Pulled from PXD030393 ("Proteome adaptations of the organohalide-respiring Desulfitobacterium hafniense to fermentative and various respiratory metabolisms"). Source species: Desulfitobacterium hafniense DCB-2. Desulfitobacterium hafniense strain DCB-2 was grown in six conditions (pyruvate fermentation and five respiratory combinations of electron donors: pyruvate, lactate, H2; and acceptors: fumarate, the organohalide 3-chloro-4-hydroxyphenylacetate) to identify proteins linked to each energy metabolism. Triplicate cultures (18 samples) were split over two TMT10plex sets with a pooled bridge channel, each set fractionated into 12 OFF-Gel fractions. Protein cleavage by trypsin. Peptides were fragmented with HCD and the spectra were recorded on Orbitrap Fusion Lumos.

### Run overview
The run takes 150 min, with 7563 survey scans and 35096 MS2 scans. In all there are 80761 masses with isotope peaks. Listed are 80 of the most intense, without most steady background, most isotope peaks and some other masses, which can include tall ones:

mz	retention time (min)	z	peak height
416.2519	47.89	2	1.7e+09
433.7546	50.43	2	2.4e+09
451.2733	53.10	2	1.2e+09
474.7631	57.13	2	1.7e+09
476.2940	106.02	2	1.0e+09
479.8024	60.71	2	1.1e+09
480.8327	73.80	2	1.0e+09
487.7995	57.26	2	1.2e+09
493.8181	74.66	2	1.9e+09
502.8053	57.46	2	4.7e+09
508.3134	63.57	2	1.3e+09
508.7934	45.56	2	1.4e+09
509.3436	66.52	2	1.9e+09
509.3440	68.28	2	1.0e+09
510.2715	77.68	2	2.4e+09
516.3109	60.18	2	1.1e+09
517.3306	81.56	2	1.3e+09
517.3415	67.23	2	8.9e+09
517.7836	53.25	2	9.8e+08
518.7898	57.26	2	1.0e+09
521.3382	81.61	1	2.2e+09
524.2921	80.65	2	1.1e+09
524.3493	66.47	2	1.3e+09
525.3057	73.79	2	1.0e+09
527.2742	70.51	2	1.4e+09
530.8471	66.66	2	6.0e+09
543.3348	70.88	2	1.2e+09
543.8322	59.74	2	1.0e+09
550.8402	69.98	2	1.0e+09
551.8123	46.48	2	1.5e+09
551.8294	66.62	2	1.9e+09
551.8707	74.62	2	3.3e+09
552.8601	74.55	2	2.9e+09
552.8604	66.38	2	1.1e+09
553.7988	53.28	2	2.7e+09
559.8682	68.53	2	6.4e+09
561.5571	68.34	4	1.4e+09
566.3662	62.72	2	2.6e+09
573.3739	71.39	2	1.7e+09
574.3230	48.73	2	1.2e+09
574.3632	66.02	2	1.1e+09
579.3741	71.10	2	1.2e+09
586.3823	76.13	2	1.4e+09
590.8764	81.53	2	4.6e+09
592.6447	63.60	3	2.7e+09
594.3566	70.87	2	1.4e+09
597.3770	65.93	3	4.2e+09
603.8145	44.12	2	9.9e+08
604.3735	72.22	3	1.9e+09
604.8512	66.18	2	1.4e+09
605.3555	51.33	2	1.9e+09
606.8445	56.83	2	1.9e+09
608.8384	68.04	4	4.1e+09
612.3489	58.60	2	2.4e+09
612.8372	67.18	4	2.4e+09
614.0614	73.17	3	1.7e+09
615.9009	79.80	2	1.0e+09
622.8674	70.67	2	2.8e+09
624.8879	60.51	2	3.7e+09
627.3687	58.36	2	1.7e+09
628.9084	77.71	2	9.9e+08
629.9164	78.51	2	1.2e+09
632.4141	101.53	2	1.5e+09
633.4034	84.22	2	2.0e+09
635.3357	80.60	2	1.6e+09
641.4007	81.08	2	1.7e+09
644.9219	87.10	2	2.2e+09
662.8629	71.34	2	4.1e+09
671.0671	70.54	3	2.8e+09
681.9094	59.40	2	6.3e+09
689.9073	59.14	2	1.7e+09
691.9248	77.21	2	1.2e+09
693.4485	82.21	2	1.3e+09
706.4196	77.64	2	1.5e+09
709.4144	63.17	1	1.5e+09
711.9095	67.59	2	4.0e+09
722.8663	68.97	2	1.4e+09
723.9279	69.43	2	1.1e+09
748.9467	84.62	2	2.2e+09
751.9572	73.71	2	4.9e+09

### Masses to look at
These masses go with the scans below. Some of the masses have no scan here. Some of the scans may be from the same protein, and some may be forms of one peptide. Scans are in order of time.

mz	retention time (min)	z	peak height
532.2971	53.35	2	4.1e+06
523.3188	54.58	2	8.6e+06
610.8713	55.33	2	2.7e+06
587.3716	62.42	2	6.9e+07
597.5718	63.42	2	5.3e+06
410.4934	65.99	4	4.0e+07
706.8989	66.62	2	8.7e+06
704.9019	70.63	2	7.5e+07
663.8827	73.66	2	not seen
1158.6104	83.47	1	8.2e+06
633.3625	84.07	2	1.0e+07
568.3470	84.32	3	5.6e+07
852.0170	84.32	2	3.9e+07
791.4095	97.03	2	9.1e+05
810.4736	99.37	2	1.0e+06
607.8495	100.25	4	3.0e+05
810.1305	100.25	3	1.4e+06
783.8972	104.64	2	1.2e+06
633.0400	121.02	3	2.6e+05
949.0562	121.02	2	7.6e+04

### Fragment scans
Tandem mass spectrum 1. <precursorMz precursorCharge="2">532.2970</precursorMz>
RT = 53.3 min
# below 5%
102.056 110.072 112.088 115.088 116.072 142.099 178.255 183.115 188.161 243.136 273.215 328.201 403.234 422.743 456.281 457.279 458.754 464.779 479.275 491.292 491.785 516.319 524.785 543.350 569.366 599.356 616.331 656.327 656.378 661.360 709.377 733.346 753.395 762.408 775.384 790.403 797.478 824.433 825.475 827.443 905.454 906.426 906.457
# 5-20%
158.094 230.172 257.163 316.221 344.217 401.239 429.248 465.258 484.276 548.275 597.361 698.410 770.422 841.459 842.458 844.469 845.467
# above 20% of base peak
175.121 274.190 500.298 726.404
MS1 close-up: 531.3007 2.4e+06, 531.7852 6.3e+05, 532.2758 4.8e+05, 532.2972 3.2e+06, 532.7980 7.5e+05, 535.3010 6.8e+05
Candidates: {"(+229.16)-NGM(+15.99)LEVR": "firm"}
Source protein: Glucose-6-phosphate isomerase (pgi, B8G1G1)
Fragment ions:
mz,ion
102.056,immonium E
112.088,immonium R-17
158.094,y1-17
175.121,y1
230.172,cleaved tag
257.163,y2-17
274.190,y2
316.221,a1
344.217,b1
401.239,b2
403.234,y3
484.276,b3-64
500.298,precursor-64(2+)
516.319,y4
548.275,b3
597.361,b4-64
599.356,y5-64
656.378,y6-64
661.360,b4
726.404,b5-64
762.408,a5
790.403,b5
825.475,b6-64

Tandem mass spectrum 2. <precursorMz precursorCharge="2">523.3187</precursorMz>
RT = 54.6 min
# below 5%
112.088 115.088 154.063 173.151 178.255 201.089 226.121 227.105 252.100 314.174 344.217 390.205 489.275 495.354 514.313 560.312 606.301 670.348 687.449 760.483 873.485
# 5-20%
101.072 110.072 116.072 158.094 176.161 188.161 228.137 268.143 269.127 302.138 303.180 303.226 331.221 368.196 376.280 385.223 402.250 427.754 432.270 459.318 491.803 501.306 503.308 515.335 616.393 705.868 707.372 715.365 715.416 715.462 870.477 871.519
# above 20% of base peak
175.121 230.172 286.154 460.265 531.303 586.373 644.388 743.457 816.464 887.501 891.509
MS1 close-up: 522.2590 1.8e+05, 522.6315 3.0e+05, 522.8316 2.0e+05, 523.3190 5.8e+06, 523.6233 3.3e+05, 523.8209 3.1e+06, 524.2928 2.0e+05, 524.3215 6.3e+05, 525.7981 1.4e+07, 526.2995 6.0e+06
Candidates: {"(+229.16)-TEAIVQR": "firm"}
Source protein: ABC transporter related (Dhaf_2246, B8FSR6)
Fragment ions:
mz,ion
101.072,immonium Q
112.088,immonium R-17
158.094,y1-17
175.121,y1
201.089,EA internal
228.137,VQ internal
230.172,cleaved tag
286.154,y2-17
303.180,y2
303.226,a1
314.174,EAI internal
331.221,b1
385.223,y3-17
402.250,y3
432.270,a2
460.265,b2
503.308,a3
514.313,precursor-18(2+)
515.335,y4
531.303,b3
586.373,y5
616.393,a4
644.388,b4
715.416,y6
715.462,a5
743.457,b5
871.519,b6

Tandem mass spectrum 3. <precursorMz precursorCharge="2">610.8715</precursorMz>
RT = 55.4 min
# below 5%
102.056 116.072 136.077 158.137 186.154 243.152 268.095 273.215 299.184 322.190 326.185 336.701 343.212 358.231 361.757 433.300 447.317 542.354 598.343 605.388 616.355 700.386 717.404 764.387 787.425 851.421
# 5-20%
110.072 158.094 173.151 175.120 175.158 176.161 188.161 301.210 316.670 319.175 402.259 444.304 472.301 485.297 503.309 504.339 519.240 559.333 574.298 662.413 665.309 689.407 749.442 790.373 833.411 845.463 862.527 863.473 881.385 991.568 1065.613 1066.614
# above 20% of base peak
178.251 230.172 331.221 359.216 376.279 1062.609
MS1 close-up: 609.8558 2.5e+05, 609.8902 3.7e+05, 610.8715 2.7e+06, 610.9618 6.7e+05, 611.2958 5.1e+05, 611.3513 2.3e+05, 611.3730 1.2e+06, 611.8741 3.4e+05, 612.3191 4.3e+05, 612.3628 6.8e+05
Candidates: {"(+229.16)-EISGTQK(+229.16)": "firm"}
Source protein: Thioredoxin-disulfide reductase (Dhaf_2475, B8FU89)
Fragment ions:
mz,ion
102.056,immonium E
230.172,cleaved tag
331.221,a1
359.216,b1
376.279,y1
444.304,a2
472.301,b2
504.339,y2
559.333,b3
598.343,b4-18
605.388,y3
616.355,b4
662.413,y4
689.407,a5
717.404,b5
749.442,y5
845.463,b6
862.527,y6

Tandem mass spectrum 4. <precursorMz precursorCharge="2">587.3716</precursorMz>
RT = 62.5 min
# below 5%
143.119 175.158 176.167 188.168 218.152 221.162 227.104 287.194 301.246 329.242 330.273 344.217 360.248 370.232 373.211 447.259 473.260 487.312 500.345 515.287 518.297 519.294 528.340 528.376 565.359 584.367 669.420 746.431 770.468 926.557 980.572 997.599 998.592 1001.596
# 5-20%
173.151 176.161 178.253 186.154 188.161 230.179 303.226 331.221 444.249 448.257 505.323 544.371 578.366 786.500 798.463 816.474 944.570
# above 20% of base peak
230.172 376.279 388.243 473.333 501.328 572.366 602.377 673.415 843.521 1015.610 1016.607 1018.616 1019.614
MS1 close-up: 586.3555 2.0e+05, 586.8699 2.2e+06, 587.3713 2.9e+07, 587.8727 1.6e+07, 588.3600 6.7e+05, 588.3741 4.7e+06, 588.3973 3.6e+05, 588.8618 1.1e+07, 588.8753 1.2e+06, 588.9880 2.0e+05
Candidates: {"(+229.16)-TGIAPEK(+229.16)": "firm"}
Source protein: Cysteine-rich domain-containing protein (Dhaf_2911, B8FYL1)
Fragment ions:
mz,ion
227.104,PE internal
230.172,cleaved tag
303.226,a1
331.221,b1
360.248,a2
370.232,b2-18
376.279,y1
388.243,b2
473.333,a3
487.312,y2-18
501.328,b3
505.323,y2
544.371,a4
572.366,b4
578.366,precursor-18(2+)
584.367,y3-18
602.377,y3
669.420,b5
673.415,y4
770.468,a6
786.500,y5
798.463,b6
843.521,y6

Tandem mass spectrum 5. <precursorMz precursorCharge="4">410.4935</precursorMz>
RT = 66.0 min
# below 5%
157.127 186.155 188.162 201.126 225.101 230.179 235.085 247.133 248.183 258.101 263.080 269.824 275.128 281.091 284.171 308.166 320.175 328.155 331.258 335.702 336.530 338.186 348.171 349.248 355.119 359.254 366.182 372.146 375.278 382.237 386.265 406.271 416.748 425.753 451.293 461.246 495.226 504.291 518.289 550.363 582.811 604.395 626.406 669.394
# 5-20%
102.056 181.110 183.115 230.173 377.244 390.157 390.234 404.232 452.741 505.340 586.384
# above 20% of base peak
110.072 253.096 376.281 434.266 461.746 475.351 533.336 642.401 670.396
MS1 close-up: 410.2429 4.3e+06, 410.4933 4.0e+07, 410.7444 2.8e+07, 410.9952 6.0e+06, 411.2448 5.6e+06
Candidates: {"(+229.16)-FGVHHDLEVK(+229.16)": "firm"}
Source protein: Cysteine-rich domain-containing protein (Dhaf_2911, B8FYL1)
Fragment ions:
mz,ion
102.056,immonium E
110.072,immonium H
225.101,HD-28 internal
230.173,cleaved tag
247.133,HH-28 internal
253.096,HD internal
269.824,b5(3+)
275.128,HH internal
308.166,b6(3+)
335.702,b4(2+)
349.248,a1
359.254,y1-17
366.182,HDL internal
376.281,y1
377.244,b1
390.157,HHD internal
404.232,b5(2+)
406.271,a2
434.266,b2
452.741,b6-18(2+)
461.746,b6(2+)
475.351,y2
495.226,HDLE internal
505.340,a3
518.289,b7(2+)
533.336,b3
582.811,b8(2+)
586.384,y3-18
604.395,y3
642.401,a4
670.396,b4

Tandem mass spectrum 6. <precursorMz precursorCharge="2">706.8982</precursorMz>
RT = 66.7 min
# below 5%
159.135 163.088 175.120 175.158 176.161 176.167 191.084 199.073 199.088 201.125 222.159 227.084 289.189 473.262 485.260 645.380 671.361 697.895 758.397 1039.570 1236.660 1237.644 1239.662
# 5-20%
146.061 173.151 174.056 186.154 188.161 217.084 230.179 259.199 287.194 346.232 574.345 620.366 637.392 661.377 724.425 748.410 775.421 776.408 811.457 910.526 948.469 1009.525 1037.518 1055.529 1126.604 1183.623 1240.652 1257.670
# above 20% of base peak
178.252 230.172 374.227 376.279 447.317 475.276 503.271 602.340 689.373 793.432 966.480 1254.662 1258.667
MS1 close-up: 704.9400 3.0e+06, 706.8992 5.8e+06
Candidates: {"(+229.16)-GSEVSSW(+3.99)AK(+229.16)": "good"}
Source protein: Cysteine-rich domain-containing protein (Dhaf_2911, B8FYL1)
Fragment ions:
mz,ion
199.073,SE-18 internal
217.084,SE internal
230.172,cleaved tag
259.199,a1
287.194,b1
346.232,a2
374.227,b2
376.279,y1
447.317,y2
475.276,a3
485.260,b3-18
503.271,b3
574.345,a4
602.340,b4
620.366,y3-17
637.392,y3
661.377,a5
671.361,b5-18
689.373,b5
697.895,precursor-18(2+)
724.425,y4
748.410,a6
758.397,b6-18
776.408,b6
811.457,y5
910.526,y6
948.469,b7-18
966.480,b7
1009.525,a8
1037.518,b8
1039.570,y7
1126.604,y8

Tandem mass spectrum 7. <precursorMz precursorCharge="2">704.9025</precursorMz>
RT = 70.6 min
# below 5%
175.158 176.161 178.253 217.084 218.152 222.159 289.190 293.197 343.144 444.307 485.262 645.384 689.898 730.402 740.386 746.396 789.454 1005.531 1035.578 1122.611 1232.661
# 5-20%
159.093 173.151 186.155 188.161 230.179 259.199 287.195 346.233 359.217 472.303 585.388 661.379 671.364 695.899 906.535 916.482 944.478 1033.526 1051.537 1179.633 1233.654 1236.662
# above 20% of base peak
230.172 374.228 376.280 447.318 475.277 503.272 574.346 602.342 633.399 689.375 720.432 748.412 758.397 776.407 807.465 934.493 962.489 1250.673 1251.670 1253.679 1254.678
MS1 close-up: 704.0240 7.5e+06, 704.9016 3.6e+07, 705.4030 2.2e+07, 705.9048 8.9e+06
Compared with scan 6, the neutral mass is about 3.99 Da lighter. Shared peaks include scan 6's b1, b2, b3, b4, b5, b6, y1 and y2. Shifted by that mass: scan 6's b7 to 962.489, b8 to 1033.526, y3 to 633.399, y4 to 720.432, y5 to 807.465.
Candidates: {"(+229.16)-GSEVSSWAK(+229.16)": "firm"}
Source protein: Cysteine-rich domain-containing protein (Dhaf_2911, B8FYL1)
Fragment ions:
mz,ion
159.093,immonium W
217.084,SE internal
230.172,cleaved tag
259.199,a1
287.195,b1
346.233,a2
374.228,b2
376.280,y1
447.318,y2
475.277,a3
485.262,b3-18
503.272,b3
574.346,a4
602.342,b4
633.399,y3
661.379,a5
671.364,b5-18
689.375,b5
695.899,precursor-18(2+)
720.432,y4
748.412,a6
758.397,b6-18
776.407,b6
789.454,y5-18
807.465,y5
906.535,y6
934.493,a7
944.478,b7-18
962.489,b7
1005.531,a8
1033.526,b8
1035.578,y7
1122.611,y8

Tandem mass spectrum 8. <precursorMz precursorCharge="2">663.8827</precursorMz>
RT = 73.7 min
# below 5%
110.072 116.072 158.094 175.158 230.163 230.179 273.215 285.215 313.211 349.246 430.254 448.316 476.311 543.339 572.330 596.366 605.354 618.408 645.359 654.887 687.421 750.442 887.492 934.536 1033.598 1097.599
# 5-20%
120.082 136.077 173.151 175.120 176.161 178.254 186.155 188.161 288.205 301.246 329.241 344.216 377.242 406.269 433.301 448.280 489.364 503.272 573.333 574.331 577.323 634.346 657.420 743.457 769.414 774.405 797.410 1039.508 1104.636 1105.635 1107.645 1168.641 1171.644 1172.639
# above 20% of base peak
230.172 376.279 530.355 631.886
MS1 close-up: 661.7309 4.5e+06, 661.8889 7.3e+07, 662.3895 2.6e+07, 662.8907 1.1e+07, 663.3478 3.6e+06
Candidates: {"(+229.16)-FAEGYPGK(+229.16)": "firm"}
Source protein: Glycogen synthase (glgA, B8G1G3)
Fragment ions:
mz,ion
120.082,immonium F
136.077,immonium Y
230.172,cleaved tag
349.246,a1
376.279,y1
377.242,b1
433.301,y2
448.280,b2
530.355,y3
577.323,b3
634.346,b4
750.442,y5
769.414,a5
797.410,b5

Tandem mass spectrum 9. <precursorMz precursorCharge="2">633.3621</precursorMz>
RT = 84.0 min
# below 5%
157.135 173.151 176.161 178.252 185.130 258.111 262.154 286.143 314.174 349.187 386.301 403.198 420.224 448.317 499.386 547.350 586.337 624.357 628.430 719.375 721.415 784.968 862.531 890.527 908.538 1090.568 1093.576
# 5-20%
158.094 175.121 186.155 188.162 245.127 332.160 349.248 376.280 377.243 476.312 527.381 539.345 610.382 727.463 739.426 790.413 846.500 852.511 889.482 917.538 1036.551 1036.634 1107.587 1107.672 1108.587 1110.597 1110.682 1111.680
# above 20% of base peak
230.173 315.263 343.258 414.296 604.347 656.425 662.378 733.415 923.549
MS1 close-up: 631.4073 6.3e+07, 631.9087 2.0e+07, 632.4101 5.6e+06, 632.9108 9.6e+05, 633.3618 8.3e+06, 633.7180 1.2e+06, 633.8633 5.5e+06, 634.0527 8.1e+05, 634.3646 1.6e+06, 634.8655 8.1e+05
Candidates: {"(+229.16)-FVADALASSR": "firm"}
Source protein: Glucose-6-phosphate isomerase (pgi, B8G1G1)
Fragment ions:
mz,ion
158.094,y1-17
175.121,y1
230.173,cleaved tag
245.127,y2-17
258.111,ADA internal
262.154,y2
286.143,VAD internal
332.160,y3-17
349.187,y3
349.248,a1
377.243,b1
403.198,y4-17
420.224,y4
448.317,a2
476.312,b2
547.350,b3
586.337,y6-18
604.347,y6
624.357,precursor-18(2+)
662.378,b4
719.375,y7
733.415,b5
790.413,y8
846.500,b6
889.482,y9
917.538,b7
Probable second peptide in the scan: (+229.16)-IAIEAYK(+229.16) (2+, m/z 633.40): y1 376.280, b2 414.296, b3 527.381, y2 539.345, y3 610.382, b4 656.425, b5 727.463, y4 739.426, y5 852.511, b6 890.527, y6 923.549

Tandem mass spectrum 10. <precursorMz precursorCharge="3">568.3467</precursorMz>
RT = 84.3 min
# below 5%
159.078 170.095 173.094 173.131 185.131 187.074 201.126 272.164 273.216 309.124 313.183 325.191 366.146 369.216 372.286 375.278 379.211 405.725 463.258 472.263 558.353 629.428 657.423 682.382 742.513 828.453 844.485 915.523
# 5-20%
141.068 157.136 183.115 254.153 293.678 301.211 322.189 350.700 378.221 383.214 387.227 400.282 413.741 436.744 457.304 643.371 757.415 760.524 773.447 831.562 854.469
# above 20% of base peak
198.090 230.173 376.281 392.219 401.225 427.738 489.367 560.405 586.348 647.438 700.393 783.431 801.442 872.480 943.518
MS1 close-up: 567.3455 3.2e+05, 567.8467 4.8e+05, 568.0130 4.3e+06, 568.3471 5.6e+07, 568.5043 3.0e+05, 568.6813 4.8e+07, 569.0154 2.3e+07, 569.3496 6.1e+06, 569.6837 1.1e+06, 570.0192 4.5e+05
Candidates: {"(+229.16)-AVGEGGTAALSAIK(+229.16)": "firm"}
Source protein: Thioredoxin-disulfide reductase (Dhaf_2475, B8FU89)
Fragment ions:
mz,ion
141.068,GT-18 internal
157.136,AL-28 internal
159.078,GT internal
173.094,TA internal
173.131,LS-28 internal
183.115,LS-18 internal
185.131,AL internal
187.074,GE internal
201.126,LS internal
230.173,cleaved tag
254.153,ALS-18 internal
272.164,ALS internal
273.216,a1
301.211,b1
372.286,a2
376.281,y1
400.282,b2
457.304,b3
489.367,y2
558.353,a4
560.405,y3
586.348,b4
629.428,y4-18
643.371,b5
647.438,y4
682.382,b6-18
700.393,b6
742.513,y5-18
760.524,y5
773.447,a7
783.431,b7-18
801.442,b7
831.562,y6
844.485,a8
854.469,b8-18
872.480,b8
915.523,a9
943.518,b9

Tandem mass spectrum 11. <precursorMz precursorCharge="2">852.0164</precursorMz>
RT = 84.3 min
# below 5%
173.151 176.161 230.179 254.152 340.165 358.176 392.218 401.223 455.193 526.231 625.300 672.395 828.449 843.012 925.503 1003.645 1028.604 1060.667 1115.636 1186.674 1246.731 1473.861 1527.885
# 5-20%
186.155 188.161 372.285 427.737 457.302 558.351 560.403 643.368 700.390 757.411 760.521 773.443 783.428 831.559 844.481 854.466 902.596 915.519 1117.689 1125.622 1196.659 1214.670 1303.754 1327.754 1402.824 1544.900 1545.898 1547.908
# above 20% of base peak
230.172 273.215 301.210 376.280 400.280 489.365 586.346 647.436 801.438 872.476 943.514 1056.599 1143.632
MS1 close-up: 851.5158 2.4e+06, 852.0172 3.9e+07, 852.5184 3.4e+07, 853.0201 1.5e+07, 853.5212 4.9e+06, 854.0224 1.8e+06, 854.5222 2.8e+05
The same neutral mass as scan 10, in a different charge state and at about the same time. The peaks in common include scan 10's b8, b9, y1, y2, y3, y4, y5 and y6.
Candidates: {"(+229.16)-AVGEGGTAALSAIK(+229.16)": "firm"}
Source protein: Thioredoxin-disulfide reductase (Dhaf_2475, B8FU89)
Fragment ions:
mz,ion
230.172,cleaved tag
273.215,a1
301.210,b1
372.285,a2
376.280,y1
400.280,b2
457.302,b3
489.365,y2
558.351,a4
560.403,y3
586.346,b4
643.368,b5
647.436,y4
672.395,a6
700.390,b6
760.521,y5
773.443,a7
783.428,b7-18
801.438,b7
831.559,y6
843.012,precursor-18(2+)
844.481,a8
854.466,b8-18
872.476,b8
902.596,y7
915.519,a9
925.503,b9-18
943.514,b9
1003.645,y8
1028.604,a10
1056.599,b10
1060.667,y9
1115.636,a11
1117.689,y10
1125.622,b11-18
1143.632,b11
1186.674,a12
1196.659,b12-18
1214.670,b12
1246.731,y11
1303.754,y12
1327.754,b13
1402.824,y13

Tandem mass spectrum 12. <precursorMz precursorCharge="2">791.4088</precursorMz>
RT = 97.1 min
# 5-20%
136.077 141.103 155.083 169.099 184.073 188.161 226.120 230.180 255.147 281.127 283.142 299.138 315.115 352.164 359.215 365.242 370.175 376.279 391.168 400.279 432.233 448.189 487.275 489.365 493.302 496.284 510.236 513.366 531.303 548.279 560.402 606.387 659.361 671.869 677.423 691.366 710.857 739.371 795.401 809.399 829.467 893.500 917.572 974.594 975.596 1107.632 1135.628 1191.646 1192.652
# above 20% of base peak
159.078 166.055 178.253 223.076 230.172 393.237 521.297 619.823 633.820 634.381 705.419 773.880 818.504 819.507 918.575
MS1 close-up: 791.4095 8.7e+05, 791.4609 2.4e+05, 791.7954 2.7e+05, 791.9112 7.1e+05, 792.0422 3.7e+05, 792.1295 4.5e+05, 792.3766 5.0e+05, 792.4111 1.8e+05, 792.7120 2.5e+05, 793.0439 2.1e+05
Candidates: {"(+229.16)-YQLAIVGC(+57.02)GPAGM(+15.99)": "firm"}
Source protein: Thioredoxin-disulfide reductase (Dhaf_2475, B8FU89)
Fragment ions:
mz,ion
136.077,immonium Y
159.078,y2-64
166.055,y1
223.076,y2
226.120,GPA internal
230.172,cleaved tag
283.142,GPAG internal
315.115,C(+57.02)GP internal
365.242,a1
391.168,y4
393.237,b1
448.189,y5
493.302,a2
521.297,b2
606.387,a3
634.381,b3
677.423,a4
705.419,b4
818.504,b5
917.572,b6
974.594,b7
1191.646,b9

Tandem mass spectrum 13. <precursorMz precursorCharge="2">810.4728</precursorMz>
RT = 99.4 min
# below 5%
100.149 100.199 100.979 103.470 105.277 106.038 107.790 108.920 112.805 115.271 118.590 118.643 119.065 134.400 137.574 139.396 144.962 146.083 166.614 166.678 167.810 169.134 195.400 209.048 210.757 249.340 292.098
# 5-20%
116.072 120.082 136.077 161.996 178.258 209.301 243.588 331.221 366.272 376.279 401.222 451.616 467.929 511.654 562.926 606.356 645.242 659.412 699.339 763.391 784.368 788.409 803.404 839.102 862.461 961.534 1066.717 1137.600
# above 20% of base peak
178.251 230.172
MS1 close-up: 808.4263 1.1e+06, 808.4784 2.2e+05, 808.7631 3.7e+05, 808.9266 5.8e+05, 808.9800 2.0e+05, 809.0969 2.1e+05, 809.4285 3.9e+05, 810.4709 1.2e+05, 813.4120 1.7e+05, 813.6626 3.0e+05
Candidates: {"(+229.16)-AM(+31.99)GIEVVPWK(+229.16)": "tentative"}
Source protein: Thioredoxin-disulfide reductase (Dhaf_2475, B8FU89), if the peptide is right
Fragment ions:
mz,ion
230.172,cleaved tag
376.279,y1
659.412,y3
763.391,b5
862.461,b6
961.534,b7

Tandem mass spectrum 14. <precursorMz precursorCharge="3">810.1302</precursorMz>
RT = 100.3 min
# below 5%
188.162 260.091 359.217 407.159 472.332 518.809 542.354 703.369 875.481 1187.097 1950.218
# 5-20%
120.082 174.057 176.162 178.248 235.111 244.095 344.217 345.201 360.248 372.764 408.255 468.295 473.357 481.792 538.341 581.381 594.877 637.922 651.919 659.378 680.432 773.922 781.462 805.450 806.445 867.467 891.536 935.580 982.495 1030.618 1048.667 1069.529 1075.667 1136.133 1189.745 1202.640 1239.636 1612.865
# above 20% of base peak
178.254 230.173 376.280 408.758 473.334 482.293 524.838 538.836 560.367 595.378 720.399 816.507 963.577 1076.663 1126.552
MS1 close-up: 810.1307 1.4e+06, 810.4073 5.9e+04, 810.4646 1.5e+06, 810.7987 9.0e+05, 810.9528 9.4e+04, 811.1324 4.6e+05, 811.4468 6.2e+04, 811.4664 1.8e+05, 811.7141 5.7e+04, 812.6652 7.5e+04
Candidates: {"(+229.16)-NK(+229.16)DFILLGSDFC(+57.02)SPK(+229.16)": "firm"}
Source protein: Thioredoxin-disulfide reductase (Dhaf_2475, B8FU89)
Fragment ions:
mz,ion
120.082,immonium F
230.173,cleaved tag
260.091,GSD internal
344.217,b1
376.280,y1
407.159,GSDF internal
408.758,b3(2+)
473.334,y2
482.293,b4(2+)
538.836,b5(2+)
542.354,y3-18
560.367,y3
595.378,b6(2+)
651.919,b7(2+)
680.432,b8(2+)
703.369,y4-17
720.399,y4
781.462,b10(2+)
816.507,b3
867.467,y5
935.580,a4
963.577,b4
982.495,y6
1048.667,a5
1069.529,y7
1076.663,b5
1126.552,y8
1189.745,b6
1239.636,y9
1612.865,y12

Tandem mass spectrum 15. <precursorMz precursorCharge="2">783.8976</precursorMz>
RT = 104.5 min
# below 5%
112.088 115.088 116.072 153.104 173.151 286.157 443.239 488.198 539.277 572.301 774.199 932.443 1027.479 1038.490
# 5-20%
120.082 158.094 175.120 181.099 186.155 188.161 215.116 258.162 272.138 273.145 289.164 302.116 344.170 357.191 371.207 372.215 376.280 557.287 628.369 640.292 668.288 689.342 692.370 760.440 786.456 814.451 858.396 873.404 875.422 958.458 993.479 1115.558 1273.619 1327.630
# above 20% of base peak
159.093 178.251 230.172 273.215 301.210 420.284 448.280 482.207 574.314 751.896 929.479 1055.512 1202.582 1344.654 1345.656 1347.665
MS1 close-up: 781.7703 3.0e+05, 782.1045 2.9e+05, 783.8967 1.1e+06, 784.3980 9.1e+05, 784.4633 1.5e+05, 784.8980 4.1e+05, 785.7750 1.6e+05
Candidates: {"(+229.16)-AFPM(+15.99)WDWVGGR": "firm"}
Source protein: Glucose-6-phosphate isomerase (pgi, B8G1G1)
Fragment ions:
mz,ion
112.088,immonium R-17
120.082,immonium F
158.094,y1-17
159.093,immonium W
175.120,y1
215.116,y2-17
230.172,cleaved tag
258.162,WV-28 internal
272.138,y3-17
273.215,a1
286.157,WV internal
289.164,y3
301.210,b1
302.116,WD internal
371.207,y4-17
420.284,a2
448.280,b2
488.198,WDW internal
557.287,y5-17
574.314,y5
628.369,b4-64
689.342,y6
692.370,b4
751.896,precursor-64(2+)
814.451,b5-64
858.396,y7-17
875.422,y7
929.479,b6-64
958.458,y8-64
993.479,b6
1055.512,y9-64
1115.558,b7-64
1202.582,y10-64

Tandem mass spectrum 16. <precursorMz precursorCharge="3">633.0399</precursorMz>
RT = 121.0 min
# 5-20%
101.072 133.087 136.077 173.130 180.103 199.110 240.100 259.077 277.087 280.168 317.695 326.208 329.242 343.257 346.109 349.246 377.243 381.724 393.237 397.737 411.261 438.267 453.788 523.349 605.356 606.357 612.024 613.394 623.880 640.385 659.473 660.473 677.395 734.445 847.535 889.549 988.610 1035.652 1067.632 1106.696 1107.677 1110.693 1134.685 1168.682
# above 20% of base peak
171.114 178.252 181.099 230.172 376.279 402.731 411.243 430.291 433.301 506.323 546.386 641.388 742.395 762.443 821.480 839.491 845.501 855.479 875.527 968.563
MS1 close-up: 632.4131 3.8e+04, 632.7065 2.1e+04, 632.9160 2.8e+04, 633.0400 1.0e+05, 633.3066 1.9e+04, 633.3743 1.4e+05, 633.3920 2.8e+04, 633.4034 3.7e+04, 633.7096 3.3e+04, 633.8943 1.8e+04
Candidates: {"(+229.16)-YLQQLIM(+15.99)ESLGK(+229.16)": "firm"}
Source protein: Glucose-6-phosphate isomerase (pgi, B8G1G1)
Fragment ions:
mz,ion
101.072,immonium Q
136.077,immonium Y
230.172,cleaved tag
376.279,y1
393.237,b1
433.301,y2
506.323,b2
546.386,y3
734.445,a4
762.443,b4
845.501,y6-64
847.535,a5
875.527,b5
988.610,b6

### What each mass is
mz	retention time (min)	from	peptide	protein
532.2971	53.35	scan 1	(+229.16)-NGM(+15.99)LEVR	pgi
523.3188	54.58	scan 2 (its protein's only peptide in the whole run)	(+229.16)-TEAIVQR	ABC transporter related (B8FSR6) (rests on one peptide)
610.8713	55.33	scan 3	(+229.16)-EISGTQK(+229.16)	Thioredoxin-disulfide reductase (B8FU89)
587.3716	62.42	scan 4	(+229.16)-TGIAPEK(+229.16)	Cysteine-rich domain-containing protein (B8FYL1)
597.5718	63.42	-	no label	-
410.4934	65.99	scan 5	(+229.16)-FGVHHDLEVK(+229.16)	Cysteine-rich domain-containing protein (B8FYL1)
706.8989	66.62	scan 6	(+229.16)-GSEVSSW(+3.99)AK(+229.16)	Cysteine-rich domain-containing protein (B8FYL1)
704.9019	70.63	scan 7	(+229.16)-GSEVSSWAK(+229.16)	Cysteine-rich domain-containing protein (B8FYL1)
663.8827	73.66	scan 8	(+229.16)-FAEGYPGK(+229.16)	glgA
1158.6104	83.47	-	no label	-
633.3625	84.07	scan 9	(+229.16)-FVADALASSR	pgi
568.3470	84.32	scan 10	(+229.16)-AVGEGGTAALSAIK(+229.16)	Thioredoxin-disulfide reductase (B8FU89)
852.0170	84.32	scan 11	(+229.16)-AVGEGGTAALSAIK(+229.16)	Thioredoxin-disulfide reductase (B8FU89)
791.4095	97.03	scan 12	(+229.16)-YQLAIVGC(+57.02)GPAGM(+15.99)	Thioredoxin-disulfide reductase (B8FU89)
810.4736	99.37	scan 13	(+229.16)-AM(+31.99)GIEVVPWK(+229.16) (only a guess)	Thioredoxin-disulfide reductase (B8FU89), if the peptide is right
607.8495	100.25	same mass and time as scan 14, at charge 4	(+229.16)-NK(+229.16)DFILLGSDFC(+57.02)SPK(+229.16)	Thioredoxin-disulfide reductase (B8FU89)
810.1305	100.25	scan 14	(+229.16)-NK(+229.16)DFILLGSDFC(+57.02)SPK(+229.16)	Thioredoxin-disulfide reductase (B8FU89)
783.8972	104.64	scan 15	(+229.16)-AFPM(+15.99)WDWVGGR	pgi
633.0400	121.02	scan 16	(+229.16)-YLQQLIM(+15.99)ESLGK(+229.16)	pgi
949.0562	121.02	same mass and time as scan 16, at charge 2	(+229.16)-YLQQLIM(+15.99)ESLGK(+229.16)	pgi

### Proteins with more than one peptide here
- Scans 1, 9, 15 and 16: 4 peptides of Glucose-6-phosphate isomerase (pgi, B8G1G1). These scans cover residues 131-140, 186-192, 228-238 and 315-326 of its 533 residues.
- Scans 3, 10, 11, 12 and 14: 4 peptides of Thioredoxin-disulfide reductase (Dhaf_2475, B8FU89). These scans cover residues 11-23, 33-47, 198-204 and 272-285 of its 293 residues. Scan 13 may belong here too.
- Scans 4, 5, 6 and 7: 3 peptides of Cysteine-rich domain-containing protein (Dhaf_2911, B8FYL1). These scans cover residues 40-48, 102-108 and 199-208 of its 339 residues.